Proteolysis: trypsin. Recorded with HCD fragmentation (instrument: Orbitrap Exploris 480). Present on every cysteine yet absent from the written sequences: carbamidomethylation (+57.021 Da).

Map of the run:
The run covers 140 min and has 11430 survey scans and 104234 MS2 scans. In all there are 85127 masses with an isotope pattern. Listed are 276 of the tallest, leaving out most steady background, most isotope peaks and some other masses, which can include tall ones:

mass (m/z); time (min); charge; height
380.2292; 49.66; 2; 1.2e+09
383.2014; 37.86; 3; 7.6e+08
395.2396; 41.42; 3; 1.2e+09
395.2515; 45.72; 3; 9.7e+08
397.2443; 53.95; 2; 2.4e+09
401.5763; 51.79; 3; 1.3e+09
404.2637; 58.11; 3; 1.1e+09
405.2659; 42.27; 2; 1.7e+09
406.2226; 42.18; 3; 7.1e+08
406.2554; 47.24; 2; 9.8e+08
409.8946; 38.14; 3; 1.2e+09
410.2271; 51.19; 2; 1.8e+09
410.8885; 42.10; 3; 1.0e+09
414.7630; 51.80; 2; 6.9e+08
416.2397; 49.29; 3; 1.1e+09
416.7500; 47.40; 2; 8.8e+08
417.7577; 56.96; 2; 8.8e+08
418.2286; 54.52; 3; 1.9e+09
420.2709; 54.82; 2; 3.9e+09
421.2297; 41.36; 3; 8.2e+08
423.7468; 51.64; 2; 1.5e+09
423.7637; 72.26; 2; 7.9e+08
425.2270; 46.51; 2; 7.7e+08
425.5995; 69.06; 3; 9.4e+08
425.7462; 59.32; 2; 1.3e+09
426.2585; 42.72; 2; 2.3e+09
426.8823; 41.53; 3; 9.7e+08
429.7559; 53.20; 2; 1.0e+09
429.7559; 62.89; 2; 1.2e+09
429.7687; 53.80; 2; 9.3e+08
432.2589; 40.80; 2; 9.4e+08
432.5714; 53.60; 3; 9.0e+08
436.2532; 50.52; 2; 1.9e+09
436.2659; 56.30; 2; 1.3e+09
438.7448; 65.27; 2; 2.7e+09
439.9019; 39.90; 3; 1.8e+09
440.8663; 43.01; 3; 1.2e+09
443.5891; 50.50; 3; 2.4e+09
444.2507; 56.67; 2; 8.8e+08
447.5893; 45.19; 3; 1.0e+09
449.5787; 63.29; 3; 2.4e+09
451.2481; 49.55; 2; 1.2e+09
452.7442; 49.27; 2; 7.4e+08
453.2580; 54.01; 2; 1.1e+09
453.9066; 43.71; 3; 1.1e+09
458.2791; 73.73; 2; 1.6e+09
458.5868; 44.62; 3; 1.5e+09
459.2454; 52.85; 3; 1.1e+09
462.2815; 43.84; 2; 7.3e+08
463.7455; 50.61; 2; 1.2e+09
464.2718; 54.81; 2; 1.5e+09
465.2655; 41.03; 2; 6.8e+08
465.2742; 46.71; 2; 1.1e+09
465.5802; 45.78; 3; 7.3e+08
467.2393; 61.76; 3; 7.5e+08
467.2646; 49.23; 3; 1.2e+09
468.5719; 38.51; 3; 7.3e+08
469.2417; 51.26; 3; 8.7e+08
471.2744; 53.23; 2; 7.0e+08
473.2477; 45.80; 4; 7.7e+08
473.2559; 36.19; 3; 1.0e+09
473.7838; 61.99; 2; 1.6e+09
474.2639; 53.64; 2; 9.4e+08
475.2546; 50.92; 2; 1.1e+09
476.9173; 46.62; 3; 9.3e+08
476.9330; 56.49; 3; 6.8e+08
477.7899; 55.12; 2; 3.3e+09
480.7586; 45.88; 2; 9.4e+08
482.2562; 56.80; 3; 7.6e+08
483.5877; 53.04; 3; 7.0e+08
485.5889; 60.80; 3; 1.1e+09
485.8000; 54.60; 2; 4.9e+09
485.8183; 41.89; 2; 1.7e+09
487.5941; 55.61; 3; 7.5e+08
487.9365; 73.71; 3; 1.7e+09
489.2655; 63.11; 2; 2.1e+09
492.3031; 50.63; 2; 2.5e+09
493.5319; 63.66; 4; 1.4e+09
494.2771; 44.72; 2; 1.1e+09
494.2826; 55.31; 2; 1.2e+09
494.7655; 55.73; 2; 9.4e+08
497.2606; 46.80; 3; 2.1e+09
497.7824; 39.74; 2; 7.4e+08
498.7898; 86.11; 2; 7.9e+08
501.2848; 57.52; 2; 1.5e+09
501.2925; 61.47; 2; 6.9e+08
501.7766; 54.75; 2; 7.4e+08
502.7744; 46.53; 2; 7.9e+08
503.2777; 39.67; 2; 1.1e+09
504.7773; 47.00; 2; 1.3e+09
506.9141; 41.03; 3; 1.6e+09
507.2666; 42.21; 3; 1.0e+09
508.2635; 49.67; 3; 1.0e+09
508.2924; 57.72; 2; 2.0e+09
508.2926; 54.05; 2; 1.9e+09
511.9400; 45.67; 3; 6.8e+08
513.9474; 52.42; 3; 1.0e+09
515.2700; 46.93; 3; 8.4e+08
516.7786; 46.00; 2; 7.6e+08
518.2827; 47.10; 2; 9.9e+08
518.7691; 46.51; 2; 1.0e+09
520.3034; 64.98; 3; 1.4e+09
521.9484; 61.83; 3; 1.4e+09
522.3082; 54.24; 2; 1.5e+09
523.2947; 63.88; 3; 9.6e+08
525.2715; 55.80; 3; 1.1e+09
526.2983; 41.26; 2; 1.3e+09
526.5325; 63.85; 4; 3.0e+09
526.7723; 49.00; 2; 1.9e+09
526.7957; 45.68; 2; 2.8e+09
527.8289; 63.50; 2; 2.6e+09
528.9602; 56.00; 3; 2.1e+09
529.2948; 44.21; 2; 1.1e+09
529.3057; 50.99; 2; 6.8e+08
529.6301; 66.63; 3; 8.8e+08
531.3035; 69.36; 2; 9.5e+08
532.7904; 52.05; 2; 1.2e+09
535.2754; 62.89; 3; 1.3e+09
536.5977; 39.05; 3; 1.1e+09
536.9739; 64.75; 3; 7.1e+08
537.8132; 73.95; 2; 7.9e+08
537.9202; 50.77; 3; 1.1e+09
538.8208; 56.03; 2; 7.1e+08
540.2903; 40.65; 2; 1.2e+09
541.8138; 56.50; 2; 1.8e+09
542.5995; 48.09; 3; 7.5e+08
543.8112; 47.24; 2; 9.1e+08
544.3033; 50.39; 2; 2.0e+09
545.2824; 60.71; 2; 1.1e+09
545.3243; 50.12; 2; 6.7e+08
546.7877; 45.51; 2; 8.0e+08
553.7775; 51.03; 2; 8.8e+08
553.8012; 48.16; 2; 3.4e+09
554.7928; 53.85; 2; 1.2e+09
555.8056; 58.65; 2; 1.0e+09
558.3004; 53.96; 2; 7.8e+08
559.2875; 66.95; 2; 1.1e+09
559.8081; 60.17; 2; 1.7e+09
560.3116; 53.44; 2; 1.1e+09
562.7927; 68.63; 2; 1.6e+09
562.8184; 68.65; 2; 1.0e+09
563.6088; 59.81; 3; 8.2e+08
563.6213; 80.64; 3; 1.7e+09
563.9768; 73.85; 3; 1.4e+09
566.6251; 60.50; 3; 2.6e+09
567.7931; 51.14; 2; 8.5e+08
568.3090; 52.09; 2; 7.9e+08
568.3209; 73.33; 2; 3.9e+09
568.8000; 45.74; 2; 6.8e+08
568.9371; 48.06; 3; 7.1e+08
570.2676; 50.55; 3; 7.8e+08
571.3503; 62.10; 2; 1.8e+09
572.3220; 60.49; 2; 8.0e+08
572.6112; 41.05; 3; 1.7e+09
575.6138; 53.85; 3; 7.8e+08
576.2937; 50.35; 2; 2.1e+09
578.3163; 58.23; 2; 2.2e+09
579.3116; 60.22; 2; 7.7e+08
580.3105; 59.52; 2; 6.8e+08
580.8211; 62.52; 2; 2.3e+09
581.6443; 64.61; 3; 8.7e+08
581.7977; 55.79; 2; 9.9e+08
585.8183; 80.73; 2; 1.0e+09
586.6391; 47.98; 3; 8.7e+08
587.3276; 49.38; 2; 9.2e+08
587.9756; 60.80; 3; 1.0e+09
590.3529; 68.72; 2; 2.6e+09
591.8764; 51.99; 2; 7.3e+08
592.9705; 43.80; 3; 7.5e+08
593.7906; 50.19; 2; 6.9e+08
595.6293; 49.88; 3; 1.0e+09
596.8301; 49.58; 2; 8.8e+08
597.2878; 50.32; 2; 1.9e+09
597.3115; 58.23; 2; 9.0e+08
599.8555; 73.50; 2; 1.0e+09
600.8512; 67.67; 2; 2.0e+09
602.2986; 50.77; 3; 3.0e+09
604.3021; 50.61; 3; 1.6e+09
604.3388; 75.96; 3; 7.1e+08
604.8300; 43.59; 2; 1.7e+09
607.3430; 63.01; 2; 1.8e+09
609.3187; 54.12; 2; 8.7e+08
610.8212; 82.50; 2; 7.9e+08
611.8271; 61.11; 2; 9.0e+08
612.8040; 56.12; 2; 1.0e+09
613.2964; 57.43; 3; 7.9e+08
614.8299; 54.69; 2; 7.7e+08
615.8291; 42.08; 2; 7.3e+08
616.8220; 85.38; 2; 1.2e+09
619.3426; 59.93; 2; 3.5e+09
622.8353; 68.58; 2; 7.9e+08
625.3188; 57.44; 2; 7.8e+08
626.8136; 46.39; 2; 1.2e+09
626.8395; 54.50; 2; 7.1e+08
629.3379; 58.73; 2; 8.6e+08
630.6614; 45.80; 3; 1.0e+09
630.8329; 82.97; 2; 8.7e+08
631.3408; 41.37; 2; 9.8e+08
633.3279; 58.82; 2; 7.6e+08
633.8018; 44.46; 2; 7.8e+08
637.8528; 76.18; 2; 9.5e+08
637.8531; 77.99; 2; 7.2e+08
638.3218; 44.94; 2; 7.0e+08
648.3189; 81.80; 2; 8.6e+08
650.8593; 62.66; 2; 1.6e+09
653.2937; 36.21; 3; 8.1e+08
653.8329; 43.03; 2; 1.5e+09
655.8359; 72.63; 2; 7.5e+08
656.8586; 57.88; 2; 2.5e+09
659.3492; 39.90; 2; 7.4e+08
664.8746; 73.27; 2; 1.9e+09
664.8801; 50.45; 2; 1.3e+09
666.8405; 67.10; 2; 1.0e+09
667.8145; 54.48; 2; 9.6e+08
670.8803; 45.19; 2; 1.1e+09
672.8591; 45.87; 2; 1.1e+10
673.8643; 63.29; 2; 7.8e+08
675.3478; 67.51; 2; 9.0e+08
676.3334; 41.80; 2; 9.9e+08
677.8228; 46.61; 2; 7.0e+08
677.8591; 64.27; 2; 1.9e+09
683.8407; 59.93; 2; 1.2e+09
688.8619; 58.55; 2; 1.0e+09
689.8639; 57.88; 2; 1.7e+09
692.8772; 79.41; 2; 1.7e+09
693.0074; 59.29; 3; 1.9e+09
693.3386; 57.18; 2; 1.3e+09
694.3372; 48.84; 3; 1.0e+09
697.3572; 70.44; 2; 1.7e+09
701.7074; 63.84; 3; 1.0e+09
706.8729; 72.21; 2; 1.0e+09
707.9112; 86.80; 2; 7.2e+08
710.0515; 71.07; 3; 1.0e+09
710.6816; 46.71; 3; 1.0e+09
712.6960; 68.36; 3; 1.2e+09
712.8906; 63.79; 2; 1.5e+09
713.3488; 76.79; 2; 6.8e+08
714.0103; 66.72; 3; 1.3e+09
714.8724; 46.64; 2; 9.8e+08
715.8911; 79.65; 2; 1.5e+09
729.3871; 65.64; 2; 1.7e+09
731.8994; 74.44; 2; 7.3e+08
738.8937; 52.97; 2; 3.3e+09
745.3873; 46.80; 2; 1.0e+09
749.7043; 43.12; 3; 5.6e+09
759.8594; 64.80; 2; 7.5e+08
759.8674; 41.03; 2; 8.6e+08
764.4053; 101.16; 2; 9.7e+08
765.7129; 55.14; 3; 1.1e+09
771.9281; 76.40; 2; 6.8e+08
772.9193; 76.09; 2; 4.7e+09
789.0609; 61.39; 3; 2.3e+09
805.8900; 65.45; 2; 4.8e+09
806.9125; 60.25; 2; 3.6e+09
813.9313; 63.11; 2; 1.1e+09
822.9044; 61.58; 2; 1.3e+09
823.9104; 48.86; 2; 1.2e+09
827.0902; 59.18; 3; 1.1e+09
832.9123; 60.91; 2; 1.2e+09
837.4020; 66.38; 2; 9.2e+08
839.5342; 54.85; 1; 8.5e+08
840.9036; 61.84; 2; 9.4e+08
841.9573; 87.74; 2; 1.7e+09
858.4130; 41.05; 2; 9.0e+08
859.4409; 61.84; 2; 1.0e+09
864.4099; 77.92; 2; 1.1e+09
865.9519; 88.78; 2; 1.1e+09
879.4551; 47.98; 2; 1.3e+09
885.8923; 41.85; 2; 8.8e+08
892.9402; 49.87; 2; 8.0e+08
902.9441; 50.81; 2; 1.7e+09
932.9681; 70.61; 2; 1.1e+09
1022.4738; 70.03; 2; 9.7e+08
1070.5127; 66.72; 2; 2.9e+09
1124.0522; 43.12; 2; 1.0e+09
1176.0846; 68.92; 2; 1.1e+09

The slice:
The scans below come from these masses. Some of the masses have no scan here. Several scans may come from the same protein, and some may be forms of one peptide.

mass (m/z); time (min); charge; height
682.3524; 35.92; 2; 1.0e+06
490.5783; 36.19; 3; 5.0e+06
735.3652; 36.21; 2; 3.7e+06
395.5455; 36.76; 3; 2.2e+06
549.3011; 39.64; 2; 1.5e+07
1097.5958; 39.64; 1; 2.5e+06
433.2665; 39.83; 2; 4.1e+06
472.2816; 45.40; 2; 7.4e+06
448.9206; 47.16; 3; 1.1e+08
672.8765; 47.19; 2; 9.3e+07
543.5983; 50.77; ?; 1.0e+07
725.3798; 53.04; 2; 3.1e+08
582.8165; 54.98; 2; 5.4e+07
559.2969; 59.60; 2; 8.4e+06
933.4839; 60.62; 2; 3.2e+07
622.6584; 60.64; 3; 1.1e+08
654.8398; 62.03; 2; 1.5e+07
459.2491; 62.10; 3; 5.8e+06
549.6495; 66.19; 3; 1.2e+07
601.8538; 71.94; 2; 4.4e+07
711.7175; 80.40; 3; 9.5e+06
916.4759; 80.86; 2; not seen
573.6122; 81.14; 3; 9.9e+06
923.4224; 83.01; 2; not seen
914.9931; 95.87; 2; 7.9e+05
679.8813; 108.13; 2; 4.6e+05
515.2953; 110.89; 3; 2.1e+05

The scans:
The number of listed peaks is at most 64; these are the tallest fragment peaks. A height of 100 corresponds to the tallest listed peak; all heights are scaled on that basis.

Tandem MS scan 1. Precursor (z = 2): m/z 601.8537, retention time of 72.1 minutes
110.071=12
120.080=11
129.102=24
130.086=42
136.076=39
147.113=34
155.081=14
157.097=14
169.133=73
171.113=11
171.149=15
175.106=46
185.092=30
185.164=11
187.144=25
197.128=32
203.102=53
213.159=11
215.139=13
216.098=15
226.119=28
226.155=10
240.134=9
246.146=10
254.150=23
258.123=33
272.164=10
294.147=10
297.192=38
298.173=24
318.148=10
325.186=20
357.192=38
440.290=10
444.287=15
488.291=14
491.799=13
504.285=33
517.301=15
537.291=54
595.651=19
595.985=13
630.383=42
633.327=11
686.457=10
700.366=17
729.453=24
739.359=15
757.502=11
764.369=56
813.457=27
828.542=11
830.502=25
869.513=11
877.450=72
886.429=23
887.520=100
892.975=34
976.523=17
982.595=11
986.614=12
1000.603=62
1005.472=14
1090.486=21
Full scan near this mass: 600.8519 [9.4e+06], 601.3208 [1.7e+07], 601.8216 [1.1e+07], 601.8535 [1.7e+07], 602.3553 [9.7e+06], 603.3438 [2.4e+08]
Plausible peptides: {"TTLGTVIEQIK": 0.99}
Annotated peaks:
147.113,y1+
517.301,y4+
630.383,y5+
729.453,y6+
830.502,y7+
887.520,y8+
1000.603,y9+
203.102,b2+
129.102,y1-H2O+
130.086,y1-NH3+
869.513,y8-H2O+
982.595,y9-H2O+
491.799,y9-H2O++
185.092,b2-H2O+
298.173,b3-H2O+
175.106,a2+
Probable co-eluting peptide: AGPVLMEPIM(ox)K/2 at m/z 601.32, with b3+ 226.119, y2+ 294.147, b4+ 325.186, y4+ 504.285, y5+ 633.327, y6+ 764.369, y7+ 877.450, y8+ 976.523

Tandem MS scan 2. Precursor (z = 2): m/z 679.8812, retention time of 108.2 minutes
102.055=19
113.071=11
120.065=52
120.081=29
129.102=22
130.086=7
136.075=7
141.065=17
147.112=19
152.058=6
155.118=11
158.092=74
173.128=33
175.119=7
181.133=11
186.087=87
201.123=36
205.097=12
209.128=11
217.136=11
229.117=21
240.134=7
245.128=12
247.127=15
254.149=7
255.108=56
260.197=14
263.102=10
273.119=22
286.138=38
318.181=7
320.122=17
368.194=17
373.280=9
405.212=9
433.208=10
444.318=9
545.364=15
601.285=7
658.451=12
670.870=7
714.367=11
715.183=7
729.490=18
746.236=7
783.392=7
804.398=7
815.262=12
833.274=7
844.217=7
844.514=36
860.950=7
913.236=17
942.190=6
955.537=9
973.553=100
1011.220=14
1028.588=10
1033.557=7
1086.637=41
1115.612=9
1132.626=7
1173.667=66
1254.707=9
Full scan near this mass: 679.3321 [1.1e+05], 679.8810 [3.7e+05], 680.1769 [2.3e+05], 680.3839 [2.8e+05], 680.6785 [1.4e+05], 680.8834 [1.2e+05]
Plausible peptides: {"NASIEDALTAILK": 0.99}
Annotated peaks:
147.112,y1+
260.197,y2+
373.280,y3+
444.318,y4+
545.364,y5+
658.451,y6+
729.490,y7+
844.514,y8+
973.553,y9+
1086.637,y10+
1173.667,y11+
186.087,b2+
273.119,b3+
129.102,y1-H2O+
130.086,y1-NH3+
955.537,y9-H2O+
255.108,b3-H2O+
368.194,b4-H2O+
158.092,a2+
245.128,a3+
670.870,parent-H2O++
173.128,internal SI-CO
201.123,internal SI
102.055,E immonium

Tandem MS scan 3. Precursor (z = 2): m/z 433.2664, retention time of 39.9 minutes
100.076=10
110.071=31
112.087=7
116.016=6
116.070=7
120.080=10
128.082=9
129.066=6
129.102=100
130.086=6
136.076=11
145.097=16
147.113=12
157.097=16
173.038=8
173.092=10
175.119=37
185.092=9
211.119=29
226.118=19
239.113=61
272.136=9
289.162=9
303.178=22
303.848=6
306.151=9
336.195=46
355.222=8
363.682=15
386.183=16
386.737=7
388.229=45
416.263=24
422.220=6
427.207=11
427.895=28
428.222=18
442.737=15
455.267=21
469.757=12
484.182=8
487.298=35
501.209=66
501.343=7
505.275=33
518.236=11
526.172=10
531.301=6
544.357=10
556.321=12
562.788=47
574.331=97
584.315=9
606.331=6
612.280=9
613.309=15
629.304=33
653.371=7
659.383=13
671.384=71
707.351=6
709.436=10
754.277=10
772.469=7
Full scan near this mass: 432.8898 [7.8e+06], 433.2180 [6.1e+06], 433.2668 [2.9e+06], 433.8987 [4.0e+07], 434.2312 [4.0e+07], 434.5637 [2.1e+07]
Plausible peptides: {"GVAHIGALK": 0.90}
Annotated peaks:
147.113,y1+
501.343,y5+
709.436,y7+
355.222,y7++
157.097,b2+
606.331,b7+
130.086,y1-NH3+
129.102,a2+
110.071,H immonium

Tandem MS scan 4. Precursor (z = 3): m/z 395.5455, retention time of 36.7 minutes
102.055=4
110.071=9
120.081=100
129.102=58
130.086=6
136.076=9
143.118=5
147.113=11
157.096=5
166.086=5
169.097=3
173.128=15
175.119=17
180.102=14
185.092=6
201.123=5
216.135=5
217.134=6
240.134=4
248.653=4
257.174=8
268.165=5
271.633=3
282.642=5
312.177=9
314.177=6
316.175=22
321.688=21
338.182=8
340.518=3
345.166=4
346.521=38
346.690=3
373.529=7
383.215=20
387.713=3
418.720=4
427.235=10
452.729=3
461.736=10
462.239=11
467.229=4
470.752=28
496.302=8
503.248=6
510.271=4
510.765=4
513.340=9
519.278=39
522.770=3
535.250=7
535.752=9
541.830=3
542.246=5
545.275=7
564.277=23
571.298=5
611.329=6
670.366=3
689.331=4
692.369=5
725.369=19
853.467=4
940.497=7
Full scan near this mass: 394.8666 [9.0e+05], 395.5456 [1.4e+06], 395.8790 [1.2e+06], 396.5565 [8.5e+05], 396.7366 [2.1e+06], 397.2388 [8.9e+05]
Plausible peptides: {"FPSKNDLAHR": 0.99}
Annotated peaks:
175.119,y1+
312.177,y2+
383.215,y3+
496.302,y4+
248.653,y4++
611.329,y5+
725.369,y6+
853.467,y7+
427.235,y7++
940.497,y8+
470.752,y8++
519.278,y9++
346.521,y9+++
689.331,b6+
345.166,b6++
418.720,y7-NH3++
462.239,y8-NH3++
510.271,y9-H2O++
510.765,y9-NH3++
217.134,a2+
157.096,internal PS-CO
185.092,internal PS
216.135,internal SK
110.071,H immonium
120.081,F immonium

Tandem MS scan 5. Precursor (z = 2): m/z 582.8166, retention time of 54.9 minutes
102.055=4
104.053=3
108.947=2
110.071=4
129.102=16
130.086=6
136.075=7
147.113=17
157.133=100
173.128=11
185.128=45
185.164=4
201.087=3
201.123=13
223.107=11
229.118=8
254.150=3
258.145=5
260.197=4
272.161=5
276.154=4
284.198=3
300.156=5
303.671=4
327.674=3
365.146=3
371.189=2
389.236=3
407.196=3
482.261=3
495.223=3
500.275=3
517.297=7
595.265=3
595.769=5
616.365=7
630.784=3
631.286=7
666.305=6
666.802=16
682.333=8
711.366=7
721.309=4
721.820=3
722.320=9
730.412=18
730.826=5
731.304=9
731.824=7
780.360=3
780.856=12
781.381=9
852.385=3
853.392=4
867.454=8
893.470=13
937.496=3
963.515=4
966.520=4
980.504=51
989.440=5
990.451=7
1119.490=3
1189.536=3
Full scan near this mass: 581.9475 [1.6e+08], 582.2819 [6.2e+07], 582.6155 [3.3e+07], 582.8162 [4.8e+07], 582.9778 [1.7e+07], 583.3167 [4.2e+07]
Plausible peptides: {"ALSYNVQEIK": 0.99}
Annotated peaks:
147.113,y1+
260.197,y2+
389.236,y3+
517.297,y4+
616.365,y5+
730.412,y6+
893.470,y7+
980.504,y8+
185.128,b2+
272.161,b3+
129.102,y1-H2O+
130.086,y1-NH3+
500.275,y4-NH3+
254.150,b3-H2O+
157.133,a2+
365.146,internal SYN
102.055,E immonium
136.075,Y immonium
Probable co-eluting peptide: SLVHNMVVGVSEGYKK/3 at m/z 582.98, with b2+ 201.123, b6+ 682.333, y6+ 711.366, y8+ 867.454, b9+ 937.496, y9+ 966.520

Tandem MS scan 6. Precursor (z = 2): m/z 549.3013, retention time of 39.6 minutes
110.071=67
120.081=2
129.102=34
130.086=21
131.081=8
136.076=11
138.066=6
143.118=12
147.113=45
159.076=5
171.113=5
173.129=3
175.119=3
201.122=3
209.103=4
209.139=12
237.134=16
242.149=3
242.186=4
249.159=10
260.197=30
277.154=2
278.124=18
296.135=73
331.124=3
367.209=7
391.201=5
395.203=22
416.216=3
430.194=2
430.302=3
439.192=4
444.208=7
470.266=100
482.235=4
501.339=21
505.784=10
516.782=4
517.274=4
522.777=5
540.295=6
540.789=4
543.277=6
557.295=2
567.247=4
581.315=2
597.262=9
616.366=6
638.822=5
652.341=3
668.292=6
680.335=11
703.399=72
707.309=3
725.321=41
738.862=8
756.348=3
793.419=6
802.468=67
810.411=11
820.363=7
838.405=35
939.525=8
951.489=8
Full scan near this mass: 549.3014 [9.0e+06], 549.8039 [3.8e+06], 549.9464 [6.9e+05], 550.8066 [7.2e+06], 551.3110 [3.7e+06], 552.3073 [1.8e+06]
Plausible peptides: {"SAHVSDAGIIK": 0.99}
Annotated peaks:
147.113,y1+
260.197,y2+
430.302,y4+
501.339,y5+
616.366,y6+
703.399,y7+
802.468,y8+
939.525,y9+
470.266,y9++
505.784,y10++
159.076,b2+
296.135,b3+
395.203,b4+
482.235,b5+
597.262,b6+
725.321,b8+
838.405,b9+
951.489,b10+
129.102,y1-H2O+
130.086,y1-NH3+
242.186,y2-H2O+
278.124,b3-H2O+
707.309,b8-H2O+
131.081,a2+
367.209,a4+
810.411,a9+
540.295,parent-H2O++
540.789,parent-NH3++
143.118,internal GI-CO
171.113,internal GI
209.103,internal AH
209.139,internal HV-CO
237.134,internal HV
242.149,internal AGI
331.124,internal SDAG
439.192,internal HVSD
110.071,H immonium

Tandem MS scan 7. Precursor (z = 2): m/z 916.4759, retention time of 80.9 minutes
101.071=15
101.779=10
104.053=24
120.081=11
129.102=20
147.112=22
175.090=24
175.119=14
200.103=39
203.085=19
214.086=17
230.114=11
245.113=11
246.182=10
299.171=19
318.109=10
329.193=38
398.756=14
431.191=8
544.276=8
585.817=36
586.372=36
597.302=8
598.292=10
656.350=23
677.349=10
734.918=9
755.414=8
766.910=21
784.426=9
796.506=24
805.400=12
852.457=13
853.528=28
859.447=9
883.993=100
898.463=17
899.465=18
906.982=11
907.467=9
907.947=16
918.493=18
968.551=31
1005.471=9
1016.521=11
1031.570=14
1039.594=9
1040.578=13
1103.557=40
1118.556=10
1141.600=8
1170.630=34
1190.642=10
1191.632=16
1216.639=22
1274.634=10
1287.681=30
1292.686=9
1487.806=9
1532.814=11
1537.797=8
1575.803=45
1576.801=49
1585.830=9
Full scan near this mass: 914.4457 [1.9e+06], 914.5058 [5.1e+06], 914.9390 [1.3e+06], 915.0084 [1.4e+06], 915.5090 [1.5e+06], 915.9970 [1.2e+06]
Plausible peptides: {"NTQSLAISNFVGGNVPGR picked at isotope +1": 0.99}
Annotated peaks:
175.119,y1+
329.193,y3+
656.350,y7+
755.414,y8+
1016.521,y10+
1103.557,y11+
1216.639,y12+
1287.681,y13+
1487.806,y15+
431.191,b4+
544.276,b5+
597.302,b6-H2O+
598.292,b6-NH3+
906.982,parent-H2O++
907.467,parent-NH3++
101.071,Q immonium
120.081,F immonium

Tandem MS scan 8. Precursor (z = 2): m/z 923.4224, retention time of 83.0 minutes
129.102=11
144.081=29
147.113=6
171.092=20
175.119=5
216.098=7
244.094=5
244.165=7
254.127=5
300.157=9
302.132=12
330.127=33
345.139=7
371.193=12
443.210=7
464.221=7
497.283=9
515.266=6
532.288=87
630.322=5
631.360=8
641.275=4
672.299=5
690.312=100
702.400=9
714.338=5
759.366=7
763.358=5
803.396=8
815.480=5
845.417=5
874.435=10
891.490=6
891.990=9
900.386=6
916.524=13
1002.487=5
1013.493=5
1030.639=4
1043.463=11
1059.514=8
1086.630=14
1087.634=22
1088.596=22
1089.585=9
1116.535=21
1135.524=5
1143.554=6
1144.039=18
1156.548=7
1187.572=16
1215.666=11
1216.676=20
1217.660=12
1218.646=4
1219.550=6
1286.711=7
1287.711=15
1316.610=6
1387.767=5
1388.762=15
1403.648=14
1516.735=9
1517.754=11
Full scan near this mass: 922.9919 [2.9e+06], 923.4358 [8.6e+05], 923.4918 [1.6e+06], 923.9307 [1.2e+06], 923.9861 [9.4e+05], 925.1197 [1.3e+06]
Plausible peptides: unidentified
Some peaks fit a peptide that may have been co-isolated: ITNETAEGLTLAVPPYR/2 at m/z 922.99, with y1+ 175.119, y4+ 532.288, y5+ 631.360, y7+ 815.480, y8+ 916.524, y10+ 1086.630, y11+ 1215.666, y12+ 1286.711, y13+ 1387.767

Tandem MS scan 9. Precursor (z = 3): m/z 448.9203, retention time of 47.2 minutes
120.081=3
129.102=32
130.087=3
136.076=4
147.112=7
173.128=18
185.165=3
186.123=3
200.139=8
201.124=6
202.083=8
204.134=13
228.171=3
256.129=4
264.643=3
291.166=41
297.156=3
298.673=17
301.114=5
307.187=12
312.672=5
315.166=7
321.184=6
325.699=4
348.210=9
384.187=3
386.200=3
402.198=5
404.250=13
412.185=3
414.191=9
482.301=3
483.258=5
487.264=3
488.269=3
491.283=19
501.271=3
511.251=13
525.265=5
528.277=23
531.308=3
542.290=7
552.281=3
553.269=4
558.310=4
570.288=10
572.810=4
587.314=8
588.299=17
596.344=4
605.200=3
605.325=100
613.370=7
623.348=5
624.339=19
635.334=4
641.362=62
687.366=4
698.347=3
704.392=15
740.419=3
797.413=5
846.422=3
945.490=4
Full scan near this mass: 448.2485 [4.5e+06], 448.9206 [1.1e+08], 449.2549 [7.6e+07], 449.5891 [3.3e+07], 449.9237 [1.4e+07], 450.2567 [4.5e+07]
Plausible peptides: {"VKDANLVNSLSGK": 0.99}
Annotated peaks:
147.112,y1+
204.134,y2+
291.166,y3+
404.250,y4+
491.283,y5+
605.325,y6+
704.392,y7+
623.348,y12++
228.171,b2+
528.277,b5+
264.643,b5++
641.362,b6+
321.184,b6++
129.102,y1-H2O+
130.087,y1-NH3+
186.123,y2-H2O+
587.314,y6-H2O+
588.299,y6-NH3+
687.366,y7-NH3+
511.251,b5-NH3+
256.129,b5-NH3++
624.339,b6-NH3+
312.672,b6-NH3++
613.370,a6+
173.128,internal SL-CO
201.124,internal SL
202.083,internal NS
301.114,internal DAN
315.166,internal KDA
402.198,internal NSLS

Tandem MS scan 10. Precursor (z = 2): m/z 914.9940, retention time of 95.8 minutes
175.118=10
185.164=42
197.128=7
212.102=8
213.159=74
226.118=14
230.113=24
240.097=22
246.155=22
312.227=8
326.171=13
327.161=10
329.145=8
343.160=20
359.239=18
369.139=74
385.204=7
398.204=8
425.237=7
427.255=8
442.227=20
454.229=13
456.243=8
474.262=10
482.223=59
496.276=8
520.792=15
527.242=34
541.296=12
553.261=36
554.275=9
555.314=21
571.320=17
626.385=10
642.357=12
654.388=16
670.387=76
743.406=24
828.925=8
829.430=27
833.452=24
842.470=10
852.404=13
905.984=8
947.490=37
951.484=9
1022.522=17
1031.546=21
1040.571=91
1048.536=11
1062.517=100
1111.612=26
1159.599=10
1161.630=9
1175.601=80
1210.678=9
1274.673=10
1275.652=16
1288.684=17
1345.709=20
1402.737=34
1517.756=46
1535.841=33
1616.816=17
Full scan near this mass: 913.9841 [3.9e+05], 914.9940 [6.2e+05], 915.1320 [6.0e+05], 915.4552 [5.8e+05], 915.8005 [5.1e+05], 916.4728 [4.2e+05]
Plausible peptides: {"VLVDGGLIDNYPVDIAR": 0.99}
Annotated peaks:
175.118,y1+
246.155,y2+
359.239,y3+
474.262,y4+
670.387,y6+
833.452,y7+
947.490,y8+
1062.517,y9+
1175.601,y10+
1288.684,y11+
1345.709,y12+
1402.737,y13+
1517.756,y14+
1616.816,y15+
213.159,b2+
312.227,b3+
427.255,b4+
541.296,b6+
654.388,b7+
1159.599,b11+
185.164,a2+
626.385,a7+
905.984,parent-H2O++
197.128,internal PV
329.145,internal VDGG
343.160,internal IDN
385.204,internal LVDG
425.237,internal PVDI
456.243,internal LIDN
496.276,internal PVDIA

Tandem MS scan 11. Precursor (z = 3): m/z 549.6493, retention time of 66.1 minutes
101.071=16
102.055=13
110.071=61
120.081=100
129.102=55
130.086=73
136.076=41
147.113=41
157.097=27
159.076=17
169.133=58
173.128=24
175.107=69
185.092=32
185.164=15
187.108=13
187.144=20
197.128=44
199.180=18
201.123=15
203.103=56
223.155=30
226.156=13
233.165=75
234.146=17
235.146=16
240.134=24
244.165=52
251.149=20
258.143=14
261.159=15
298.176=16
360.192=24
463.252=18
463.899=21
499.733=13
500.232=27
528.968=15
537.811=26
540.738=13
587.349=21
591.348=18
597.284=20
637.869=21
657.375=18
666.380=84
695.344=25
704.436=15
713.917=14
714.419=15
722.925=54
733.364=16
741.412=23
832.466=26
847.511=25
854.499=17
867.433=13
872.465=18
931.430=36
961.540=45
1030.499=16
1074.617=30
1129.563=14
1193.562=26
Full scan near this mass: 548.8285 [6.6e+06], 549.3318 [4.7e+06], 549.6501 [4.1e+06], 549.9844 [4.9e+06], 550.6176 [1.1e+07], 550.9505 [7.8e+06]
Relative to scan 1, the neutral mass is about 444.23 Da heavier. Shared peaks include scan 1's b2+ and y1+. Shifted by that mass: scan 1's y4+ to 961.540 (y8+ here), y5+ to 1074.617 (y9+ here).
Plausible peptides: {"TTLGTVIEQIKTQSK": 0.99}
Annotated peaks:
147.113,y1+
234.146,y2+
463.252,y4+
591.348,y5+
704.436,y6+
961.540,y8+
1074.617,y9+
537.811,y9++
587.349,y10++
637.869,y11++
666.380,y12++
722.925,y13++
203.103,b2+
129.102,y1-H2O+
130.086,y1-NH3+
657.375,y12-H2O++
713.917,y13-H2O++
714.419,y13-NH3++
185.092,b2-H2O+
298.176,b3-H2O+
175.107,a2+
240.134,internal GTV-H2O
258.143,internal GTV
101.071,Q immonium
102.055,E immonium

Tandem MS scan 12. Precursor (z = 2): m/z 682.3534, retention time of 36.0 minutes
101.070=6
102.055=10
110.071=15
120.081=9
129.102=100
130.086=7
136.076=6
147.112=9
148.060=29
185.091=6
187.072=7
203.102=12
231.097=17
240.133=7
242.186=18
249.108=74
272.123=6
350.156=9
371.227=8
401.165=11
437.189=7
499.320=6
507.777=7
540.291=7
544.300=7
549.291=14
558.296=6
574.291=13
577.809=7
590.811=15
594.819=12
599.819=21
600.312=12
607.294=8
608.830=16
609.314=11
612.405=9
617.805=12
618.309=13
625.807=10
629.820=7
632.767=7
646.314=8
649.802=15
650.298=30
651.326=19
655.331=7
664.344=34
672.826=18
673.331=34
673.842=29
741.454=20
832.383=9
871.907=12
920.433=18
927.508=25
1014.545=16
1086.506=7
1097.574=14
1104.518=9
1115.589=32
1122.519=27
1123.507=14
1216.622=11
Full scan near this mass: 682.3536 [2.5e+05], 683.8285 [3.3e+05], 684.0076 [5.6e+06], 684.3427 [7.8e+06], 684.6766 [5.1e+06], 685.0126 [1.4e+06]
Plausible peptides: {"LKEKLEGESTTE": 0.99}
Annotated peaks:
148.060,y1+
249.108,y2+
350.156,y3+
437.189,y4+
1122.519,y10+
625.807,y11++
242.186,b2+
371.227,b3+
499.320,b4+
612.405,b5+
741.454,b6+
927.508,b8+
1014.545,b9+
507.777,b9++
1115.589,b10+
558.296,b10++
1216.622,b11+
608.830,b11++
231.097,y2-H2O+
1104.518,y10-H2O+
1097.574,b10-H2O+
549.291,b10-H2O++
599.819,b11-H2O++
600.312,b11-NH3++
673.842,parent-NH3++
185.091,internal TT-H2O
187.072,internal EG
203.102,internal TT
102.055,E immonium

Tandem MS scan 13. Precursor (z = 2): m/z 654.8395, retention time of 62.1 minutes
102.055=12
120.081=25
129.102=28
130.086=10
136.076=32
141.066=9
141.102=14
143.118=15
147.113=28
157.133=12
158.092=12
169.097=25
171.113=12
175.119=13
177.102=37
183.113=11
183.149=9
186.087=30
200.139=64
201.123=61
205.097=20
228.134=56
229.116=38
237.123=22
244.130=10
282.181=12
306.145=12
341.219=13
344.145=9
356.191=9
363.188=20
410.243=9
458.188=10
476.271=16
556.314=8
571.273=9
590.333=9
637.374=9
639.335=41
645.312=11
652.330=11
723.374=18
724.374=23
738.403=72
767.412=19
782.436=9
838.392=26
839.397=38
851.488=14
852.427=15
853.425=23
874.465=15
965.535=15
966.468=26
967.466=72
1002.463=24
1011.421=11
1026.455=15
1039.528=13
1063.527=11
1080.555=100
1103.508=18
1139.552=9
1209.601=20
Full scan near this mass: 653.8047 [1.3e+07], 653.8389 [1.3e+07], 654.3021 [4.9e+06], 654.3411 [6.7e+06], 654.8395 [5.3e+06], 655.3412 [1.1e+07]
Plausible peptides: {"VEDNIVYLSEK": 0.99}
Annotated peaks:
147.113,y1+
363.188,y3+
476.271,y4+
639.335,y5+
738.403,y6+
851.488,y7+
965.535,y8+
1080.555,y9+
1209.601,y10+
229.116,b2+
344.145,b3+
458.188,b4+
571.273,b5+
129.102,y1-H2O+
130.086,y1-NH3+
1063.527,y9-NH3+
652.330,b6-H2O+
201.123,a2+
102.055,E immonium
136.076,Y immonium

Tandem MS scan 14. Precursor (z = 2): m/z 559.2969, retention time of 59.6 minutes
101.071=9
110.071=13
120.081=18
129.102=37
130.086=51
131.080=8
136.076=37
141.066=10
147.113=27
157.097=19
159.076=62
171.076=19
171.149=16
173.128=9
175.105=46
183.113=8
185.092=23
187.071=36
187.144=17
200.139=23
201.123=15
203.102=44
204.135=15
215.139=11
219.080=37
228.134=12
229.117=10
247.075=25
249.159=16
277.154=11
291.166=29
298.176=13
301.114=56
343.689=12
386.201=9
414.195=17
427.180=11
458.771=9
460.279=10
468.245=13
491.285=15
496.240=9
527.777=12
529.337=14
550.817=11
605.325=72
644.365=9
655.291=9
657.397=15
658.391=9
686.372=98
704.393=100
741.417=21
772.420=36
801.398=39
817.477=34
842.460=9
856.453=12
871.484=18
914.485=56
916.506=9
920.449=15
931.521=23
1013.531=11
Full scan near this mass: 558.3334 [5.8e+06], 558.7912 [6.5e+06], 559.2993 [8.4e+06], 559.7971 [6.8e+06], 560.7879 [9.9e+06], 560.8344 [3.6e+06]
Against scan 9, this peptide measures about 227.16 Da lighter. Recurring here: scan 9's y1+, y2+, y3+, y5+, y6+ and y7+. Shifted by that mass: scan 9's b5+ to 301.114 (b3+ here), b6+ to 414.195 (b4+ here).
Plausible peptides: {"DANLVNSLSGK": 0.99}
Annotated peaks:
147.113,y1+
204.135,y2+
291.166,y3+
491.285,y5+
605.325,y6+
704.393,y7+
817.477,y8+
931.521,y9+
187.071,b2+
301.114,b3+
414.195,b4+
129.102,y1-H2O+
130.086,y1-NH3+
914.485,y9-NH3+
496.240,b5-NH3+
159.076,a2+
386.201,a4+
173.128,internal SL-CO
183.113,internal SL-H2O
200.139,internal NL-CO
201.123,internal SL
228.134,internal NL

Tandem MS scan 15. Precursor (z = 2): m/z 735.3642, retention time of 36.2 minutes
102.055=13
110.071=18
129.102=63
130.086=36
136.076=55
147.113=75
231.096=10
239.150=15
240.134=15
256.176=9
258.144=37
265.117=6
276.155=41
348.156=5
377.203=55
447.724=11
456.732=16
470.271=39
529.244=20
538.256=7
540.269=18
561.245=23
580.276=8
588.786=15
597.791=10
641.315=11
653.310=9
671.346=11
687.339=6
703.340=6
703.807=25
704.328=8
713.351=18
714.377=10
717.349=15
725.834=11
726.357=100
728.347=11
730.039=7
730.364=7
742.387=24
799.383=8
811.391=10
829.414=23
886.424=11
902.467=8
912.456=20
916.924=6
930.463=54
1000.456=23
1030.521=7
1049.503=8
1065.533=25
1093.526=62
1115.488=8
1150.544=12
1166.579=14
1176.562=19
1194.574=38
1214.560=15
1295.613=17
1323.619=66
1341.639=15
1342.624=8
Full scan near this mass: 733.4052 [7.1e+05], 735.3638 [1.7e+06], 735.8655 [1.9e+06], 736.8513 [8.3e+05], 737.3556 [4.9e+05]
Plausible peptides: {"VRVDNSASTYTEK": 0.99}
Annotated peaks:
147.113,y1+
276.155,y2+
377.203,y3+
540.269,y4+
641.315,y5+
728.347,y6+
799.383,y7+
1000.456,y9+
1115.488,y10+
1214.560,y11+
256.176,b2+
470.271,b4+
671.346,b6+
742.387,b7+
829.414,b8+
930.463,b9+
1093.526,b10+
1194.574,b11+
597.791,b11++
1323.619,b12+
129.102,y1-H2O+
130.086,y1-NH3+
258.144,y2-H2O+
239.150,b2-NH3+
912.456,b9-H2O+
456.732,b9-H2O++
538.256,b10-H2O++
1176.562,b11-H2O+
588.786,b11-H2O++
653.310,b12-H2O++
902.467,a9+
1065.533,a10+
1166.579,a11+
726.357,parent-H2O++
231.096,internal TE
265.117,internal TY
102.055,E immonium
136.076,Y immonium

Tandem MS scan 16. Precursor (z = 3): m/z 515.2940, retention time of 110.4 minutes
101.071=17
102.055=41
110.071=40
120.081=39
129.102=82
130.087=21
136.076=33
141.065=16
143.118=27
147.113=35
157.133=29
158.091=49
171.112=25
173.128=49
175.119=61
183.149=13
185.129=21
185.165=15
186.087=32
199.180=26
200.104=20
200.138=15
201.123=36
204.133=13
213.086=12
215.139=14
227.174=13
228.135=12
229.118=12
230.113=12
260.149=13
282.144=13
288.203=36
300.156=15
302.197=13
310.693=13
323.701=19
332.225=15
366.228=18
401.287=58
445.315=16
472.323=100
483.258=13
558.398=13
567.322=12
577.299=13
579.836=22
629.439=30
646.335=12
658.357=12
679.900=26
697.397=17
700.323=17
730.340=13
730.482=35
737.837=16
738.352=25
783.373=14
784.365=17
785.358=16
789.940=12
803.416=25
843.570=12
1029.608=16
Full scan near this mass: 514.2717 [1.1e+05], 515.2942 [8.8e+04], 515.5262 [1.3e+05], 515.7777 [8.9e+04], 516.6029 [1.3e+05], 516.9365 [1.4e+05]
Relative to scan 2, the neutral mass is about 185.11 Da heavier. The peaks in common include scan 2's b2+ and y1+. Shifted by that mass: that scan's y2+ to 445.315 (y4+ here), y3+ to 558.398 (y5+ here), y4+ to 629.439 (y6+ here), y5+ to 730.482 (y7+ here), y6+ to 843.570 (y8+ here).
Plausible peptides: {"NASIEDALTAILKGK": 0.99}
Annotated peaks:
147.113,y1+
204.133,y2+
332.225,y3+
445.315,y4+
558.398,y5+
629.439,y6+
730.482,y7+
843.570,y8+
579.836,y11++
679.900,y13++
186.087,b2+
129.102,y1-H2O+
130.087,y1-NH3+
158.091,a2+
300.156,internal DAL
102.055,E immonium

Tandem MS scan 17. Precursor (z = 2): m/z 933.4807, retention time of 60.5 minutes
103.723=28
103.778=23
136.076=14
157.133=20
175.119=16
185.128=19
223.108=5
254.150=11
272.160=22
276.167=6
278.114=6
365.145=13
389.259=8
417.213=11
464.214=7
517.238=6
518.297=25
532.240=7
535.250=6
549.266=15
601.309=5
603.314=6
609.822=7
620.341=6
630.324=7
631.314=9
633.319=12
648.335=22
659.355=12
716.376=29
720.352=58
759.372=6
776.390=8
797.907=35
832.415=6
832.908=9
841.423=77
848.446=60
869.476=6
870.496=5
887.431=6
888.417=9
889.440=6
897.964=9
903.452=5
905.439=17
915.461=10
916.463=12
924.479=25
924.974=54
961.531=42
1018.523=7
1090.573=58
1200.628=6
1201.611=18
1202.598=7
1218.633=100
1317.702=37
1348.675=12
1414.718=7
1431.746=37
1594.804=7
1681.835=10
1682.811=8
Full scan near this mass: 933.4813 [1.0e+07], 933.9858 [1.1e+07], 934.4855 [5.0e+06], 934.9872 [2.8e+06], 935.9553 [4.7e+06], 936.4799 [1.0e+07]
Against scan 5, this peptide measures about 701.33 Da heavier. The peaks in common include scan 5's b2+ and b3+. Moved by the same mass: that scan's y1+ to 848.446 (y7+ here), y2+ to 961.531 (y8+ here), y3+ to 1090.573 (y9+ here), y4+ to 1218.633 (y10+ here), y5+ to 1317.702 (y11+ here).
Plausible peptides: {"ALSYNVQEIKSDELTR": 0.99}
Annotated peaks:
175.119,y1+
276.167,y2+
518.297,y4+
633.319,y5+
720.352,y6+
848.446,y7+
961.531,y8+
1090.573,y9+
1218.633,y10+
609.822,y10++
1317.702,y11+
659.355,y11++
1431.746,y12+
716.376,y12++
1594.804,y13+
797.907,y13++
1681.835,y14+
841.423,y14++
897.964,y15++
185.128,b2+
272.160,b3+
549.266,b5+
648.335,b6+
776.390,b7+
905.439,b8+
1018.523,b9+
1348.675,b12+
1200.628,y10-H2O+
1201.611,y10-NH3+
601.309,y10-NH3++
1414.718,y12-NH3+
832.415,y14-H2O++
832.908,y14-NH3++
254.150,b3-H2O+
417.213,b4-H2O+
532.240,b5-NH3+
630.324,b6-H2O+
631.314,b6-NH3+
759.372,b7-NH3+
887.431,b8-H2O+
888.417,b8-NH3+
157.133,a2+
620.341,a6+
924.479,parent-H2O++
924.974,parent-NH3++
278.114,internal YN
365.145,internal SYN
464.214,internal SYNV
136.076,Y immonium

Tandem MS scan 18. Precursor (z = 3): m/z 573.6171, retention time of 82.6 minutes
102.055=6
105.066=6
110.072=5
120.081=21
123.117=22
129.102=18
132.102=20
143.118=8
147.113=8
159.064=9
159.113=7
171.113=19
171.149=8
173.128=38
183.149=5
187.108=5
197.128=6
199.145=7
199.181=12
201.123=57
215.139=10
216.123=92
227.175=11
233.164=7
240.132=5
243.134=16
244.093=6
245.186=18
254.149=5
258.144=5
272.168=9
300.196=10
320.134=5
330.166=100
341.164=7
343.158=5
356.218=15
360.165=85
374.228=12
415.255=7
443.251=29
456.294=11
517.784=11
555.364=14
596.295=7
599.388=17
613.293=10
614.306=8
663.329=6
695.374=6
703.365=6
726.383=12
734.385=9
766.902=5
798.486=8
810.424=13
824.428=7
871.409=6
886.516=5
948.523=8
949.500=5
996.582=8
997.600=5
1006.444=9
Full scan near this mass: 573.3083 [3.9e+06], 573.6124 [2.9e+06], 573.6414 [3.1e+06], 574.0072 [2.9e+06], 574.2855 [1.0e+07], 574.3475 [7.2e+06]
Plausible peptides: none found

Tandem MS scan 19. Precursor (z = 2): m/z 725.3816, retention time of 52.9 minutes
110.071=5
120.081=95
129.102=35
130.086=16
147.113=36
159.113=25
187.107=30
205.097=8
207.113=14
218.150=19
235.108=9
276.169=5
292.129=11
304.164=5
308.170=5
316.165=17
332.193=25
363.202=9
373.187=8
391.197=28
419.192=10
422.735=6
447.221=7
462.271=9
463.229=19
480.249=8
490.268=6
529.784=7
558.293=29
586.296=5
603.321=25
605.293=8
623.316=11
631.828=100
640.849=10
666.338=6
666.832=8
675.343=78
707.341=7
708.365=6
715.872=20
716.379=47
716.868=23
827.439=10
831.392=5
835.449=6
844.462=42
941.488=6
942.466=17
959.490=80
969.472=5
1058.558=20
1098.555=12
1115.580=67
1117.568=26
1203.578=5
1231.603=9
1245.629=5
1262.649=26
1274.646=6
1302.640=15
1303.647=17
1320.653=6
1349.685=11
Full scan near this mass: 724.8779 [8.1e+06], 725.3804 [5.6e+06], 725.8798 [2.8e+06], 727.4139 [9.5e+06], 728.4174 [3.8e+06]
Plausible peptides: no reliable match
Some peaks fit a peptide that may have been co-isolated: VSFGVDQIRDNAK/2 at m/z 724.88, with y1+ 147.113, b2+ 187.107, y2+ 218.150, y3+ 332.193, b4+ 391.197, y4+ 447.221, b5+ 490.268, y5+ 603.321, b6+ 605.293, y7+ 844.462, y8+ 959.490, y9+ 1058.558, y10+ 1115.580, b10+ 1117.568, b11+ 1231.603, y11+ 1262.649, b12+ 1302.640, y12+ 1349.685

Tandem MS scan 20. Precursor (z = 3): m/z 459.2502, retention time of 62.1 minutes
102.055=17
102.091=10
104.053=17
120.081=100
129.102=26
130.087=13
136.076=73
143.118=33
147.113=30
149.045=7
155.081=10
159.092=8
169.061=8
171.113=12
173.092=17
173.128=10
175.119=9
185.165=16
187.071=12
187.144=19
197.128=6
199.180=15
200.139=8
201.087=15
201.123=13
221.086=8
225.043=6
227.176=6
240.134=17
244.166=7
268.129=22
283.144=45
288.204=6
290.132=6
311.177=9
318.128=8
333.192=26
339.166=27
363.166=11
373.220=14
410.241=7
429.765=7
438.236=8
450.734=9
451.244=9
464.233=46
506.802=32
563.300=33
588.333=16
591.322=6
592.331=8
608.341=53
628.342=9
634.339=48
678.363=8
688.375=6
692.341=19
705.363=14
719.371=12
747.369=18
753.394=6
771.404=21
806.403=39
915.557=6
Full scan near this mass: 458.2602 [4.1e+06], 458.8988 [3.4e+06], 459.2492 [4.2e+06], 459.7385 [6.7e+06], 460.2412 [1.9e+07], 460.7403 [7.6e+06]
Plausible peptides: {"AEYPGPFKIPTR": 0.99}
Annotated peaks:
175.119,y1+
373.220,y3+
429.765,y7++
506.802,y9++
588.333,y10++
201.087,b2+
173.092,a2+
688.375,parent++
102.055,E immonium
120.081,F immonium
136.076,Y immonium

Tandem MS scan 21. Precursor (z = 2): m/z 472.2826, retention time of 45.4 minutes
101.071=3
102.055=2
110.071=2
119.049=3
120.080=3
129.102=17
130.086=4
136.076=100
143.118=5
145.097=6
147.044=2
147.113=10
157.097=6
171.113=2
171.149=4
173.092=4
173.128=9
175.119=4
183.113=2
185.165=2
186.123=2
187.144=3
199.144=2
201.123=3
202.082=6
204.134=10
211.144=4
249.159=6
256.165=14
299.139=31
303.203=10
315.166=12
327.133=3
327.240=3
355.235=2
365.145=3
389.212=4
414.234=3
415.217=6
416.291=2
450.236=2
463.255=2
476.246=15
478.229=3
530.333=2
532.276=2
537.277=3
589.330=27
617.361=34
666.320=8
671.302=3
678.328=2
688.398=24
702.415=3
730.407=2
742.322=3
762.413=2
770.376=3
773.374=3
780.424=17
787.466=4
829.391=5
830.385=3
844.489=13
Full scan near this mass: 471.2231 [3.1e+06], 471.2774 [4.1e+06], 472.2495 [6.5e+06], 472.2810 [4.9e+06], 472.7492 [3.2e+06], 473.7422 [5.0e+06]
Plausible peptides: {"VGVVLSGGGAK": 0.98}
Annotated peaks:
147.113,y1+
389.212,y5+
476.246,y6+
589.330,y7+
688.398,y8+
787.466,y9+
844.489,y10+
157.097,b2+
256.165,b3+
355.235,b4+
130.086,y1-NH3+
201.123,y2-NH3+
315.166,y4-NH3+
414.234,y10-NH3++
129.102,a2+
327.240,a4+
202.082,internal SGG
Probable co-eluting peptide: YYSNIVGK/2 at m/z 472.25, with y2+ 204.134, y3+ 303.203, b2+ 327.133, y5+ 530.333, y6+ 617.361, y7+ 780.424

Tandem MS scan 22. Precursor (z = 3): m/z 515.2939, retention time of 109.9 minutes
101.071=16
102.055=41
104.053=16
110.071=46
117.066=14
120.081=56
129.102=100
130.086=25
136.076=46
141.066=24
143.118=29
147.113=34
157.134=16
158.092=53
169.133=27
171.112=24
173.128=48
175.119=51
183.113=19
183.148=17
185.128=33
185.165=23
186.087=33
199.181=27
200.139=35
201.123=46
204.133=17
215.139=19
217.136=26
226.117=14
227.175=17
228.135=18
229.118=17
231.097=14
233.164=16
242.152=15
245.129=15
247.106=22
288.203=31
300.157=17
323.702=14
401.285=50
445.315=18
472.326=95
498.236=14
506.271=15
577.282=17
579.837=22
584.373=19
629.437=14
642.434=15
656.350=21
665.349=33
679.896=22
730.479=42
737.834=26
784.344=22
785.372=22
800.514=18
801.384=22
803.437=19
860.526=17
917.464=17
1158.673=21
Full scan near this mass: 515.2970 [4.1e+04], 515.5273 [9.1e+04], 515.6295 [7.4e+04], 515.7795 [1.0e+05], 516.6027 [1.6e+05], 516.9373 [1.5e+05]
The same precursor as scan 16 and at about the same time. Recurring here: that scan's b2+, y1+, y2+, y4+, y6+, y7+, y11++ and y13++.
Plausible peptides: {"NASIEDALTAILKGK": 0.99}
Annotated peaks:
147.113,y1+
204.133,y2+
445.315,y4+
629.437,y6+
730.479,y7+
1158.673,y11+
579.837,y11++
679.896,y13++
186.087,b2+
129.102,y1-H2O+
130.086,y1-NH3+
158.092,a2+
102.055,E immonium

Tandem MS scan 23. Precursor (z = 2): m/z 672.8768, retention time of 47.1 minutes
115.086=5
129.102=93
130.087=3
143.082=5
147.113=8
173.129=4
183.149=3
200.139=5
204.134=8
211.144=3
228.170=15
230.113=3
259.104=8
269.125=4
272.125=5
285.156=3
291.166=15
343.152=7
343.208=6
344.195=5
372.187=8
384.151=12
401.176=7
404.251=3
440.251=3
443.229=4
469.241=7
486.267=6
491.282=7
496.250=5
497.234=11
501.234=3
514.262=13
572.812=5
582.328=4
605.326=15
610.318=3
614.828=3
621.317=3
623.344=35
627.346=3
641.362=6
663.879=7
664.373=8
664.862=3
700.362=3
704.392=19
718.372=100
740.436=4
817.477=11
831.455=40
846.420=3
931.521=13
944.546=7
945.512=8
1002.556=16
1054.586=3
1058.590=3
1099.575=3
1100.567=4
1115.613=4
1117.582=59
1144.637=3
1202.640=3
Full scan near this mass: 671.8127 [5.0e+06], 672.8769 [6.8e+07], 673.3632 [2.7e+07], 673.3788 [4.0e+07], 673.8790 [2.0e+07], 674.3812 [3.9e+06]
The same neutral mass as scan 9, in a different charge state and at about the same time. Shared peaks include scan 9's y1+, y2+, y3+, y4+, y5+, y6+, y7+ and y12++.
Plausible peptides: {"VKDANLVNSLSGK": 0.99}
Annotated peaks:
147.113,y1+
204.134,y2+
291.166,y3+
404.251,y4+
491.282,y5+
605.326,y6+
704.392,y7+
817.477,y8+
931.521,y9+
1002.556,y10+
1117.582,y11+
623.344,y12++
228.170,b2+
641.362,b6+
740.436,b7+
1054.586,b10+
129.102,y1-H2O+
130.087,y1-NH3+
1099.575,y11-H2O+
1100.567,y11-NH3+
614.828,y12-NH3++
211.144,b2-NH3+
Probable co-eluting peptide: AASGNIIPSSTGAAK/2 at m/z 672.85, with b2+ 143.082, b3+ 230.113, b5+ 401.176, b6+ 514.262, y7+ 621.317, b7+ 627.346, y8+ 718.372, y9+ 831.455, y10+ 944.546, y11+ 1058.590, y12+ 1115.613, y13+ 1202.640

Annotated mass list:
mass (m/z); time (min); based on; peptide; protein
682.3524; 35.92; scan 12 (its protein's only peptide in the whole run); LKEKLEGESTTE; DUF6965 domain-containing protein (A0A414LA38) (rests on one peptide)
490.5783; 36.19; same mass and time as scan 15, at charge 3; VRVDNSASTYTEK; SusC/RagA family TonB-linked outer membrane protein (A0A3E4L0X7)
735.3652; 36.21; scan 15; VRVDNSASTYTEK; SusC/RagA family TonB-linked outer membrane protein (A0A3E4L0X7)
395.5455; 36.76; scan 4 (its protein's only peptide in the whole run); FPSKNDLAHR; Glycosyltransferase (A0A3E4L2S5) (rests on one peptide)
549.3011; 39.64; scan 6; SAHVSDAGIIK; NTE family protein RssA (A0A6N2XAB3)
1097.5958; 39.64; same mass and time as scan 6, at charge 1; SAHVSDAGIIK; NTE family protein RssA (A0A6N2XAB3)
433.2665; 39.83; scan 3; GVAHIGALK; NTE family protein RssA (A0A6N2XAB3)
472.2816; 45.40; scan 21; VGVVLSGGGAK; NTE family protein RssA (A0A6N2XAB3)
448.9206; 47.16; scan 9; VKDANLVNSLSGK; SusC/RagA family TonB-linked outer membrane protein (A0A3E4L0X7)
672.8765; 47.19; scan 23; VKDANLVNSLSGK; SusC/RagA family TonB-linked outer membrane protein (A0A3E4L0X7)
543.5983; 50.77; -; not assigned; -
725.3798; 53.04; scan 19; not assigned; -
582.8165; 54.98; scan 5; ALSYNVQEIK; SusC/RagA family TonB-linked outer membrane protein (A0A3E4L0X7)
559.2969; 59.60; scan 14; DANLVNSLSGK; SusC/RagA family TonB-linked outer membrane protein (A0A3E4L0X7)
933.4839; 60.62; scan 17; ALSYNVQEIKSDELTR; SusC/RagA family TonB-linked outer membrane protein (A0A3E4L0X7)
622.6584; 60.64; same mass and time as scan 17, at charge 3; ALSYNVQEIKSDELTR; SusC/RagA family TonB-linked outer membrane protein (A0A3E4L0X7)
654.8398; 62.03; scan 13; VEDNIVYLSEK; SusC/RagA family TonB-linked outer membrane protein (A0A3E4L0X7)
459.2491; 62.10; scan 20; AEYPGPFKIPTR; NTE family protein RssA (A0A6N2XAB3)
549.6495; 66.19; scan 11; TTLGTVIEQIKTQSK; SusC/RagA family TonB-linked outer membrane protein (A0A3E4L0X7)
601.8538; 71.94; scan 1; TTLGTVIEQIK; SusC/RagA family TonB-linked outer membrane protein (A0A3E4L0X7)
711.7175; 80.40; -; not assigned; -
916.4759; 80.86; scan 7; NTQSLAISNFVGGNVPGR picked at isotope +1; NTE family protein RssA (A0A6N2XAB3)
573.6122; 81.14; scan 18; not assigned; -
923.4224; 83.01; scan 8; not assigned; -
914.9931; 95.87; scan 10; VLVDGGLIDNYPVDIAR; NTE family protein RssA (A0A6N2XAB3)
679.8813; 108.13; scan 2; NASIEDALTAILK; SusC/RagA family TonB-linked outer membrane protein (A0A3E4L0X7)
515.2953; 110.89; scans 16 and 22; NASIEDALTAILKGK; SusC/RagA family TonB-linked outer membrane protein (A0A3E4L0X7)

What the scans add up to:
- Scans 1, 2, 5, 9, 11, 13, 14, 15, 16, 17, 22 and 23: 10 peptides of SusC/RagA family TonB-linked outer membrane protein (DWZ32_19145, A0A3E4L0X7, Bacteroides intestinalis). These scans cover residues 40-54, 75-89, 95-105, 212-240 and 567-579 of its 1114 residues.
- Scans 3, 6, 7, 10, 20 and 21: 6 peptides of NTE family protein RssA (rssA_4, A0A6N2XAB3, Bacteroides intestinalis). These scans cover residues 27-46, 123-133, 204-220, 322-333 and 559-576 of its 678 residues.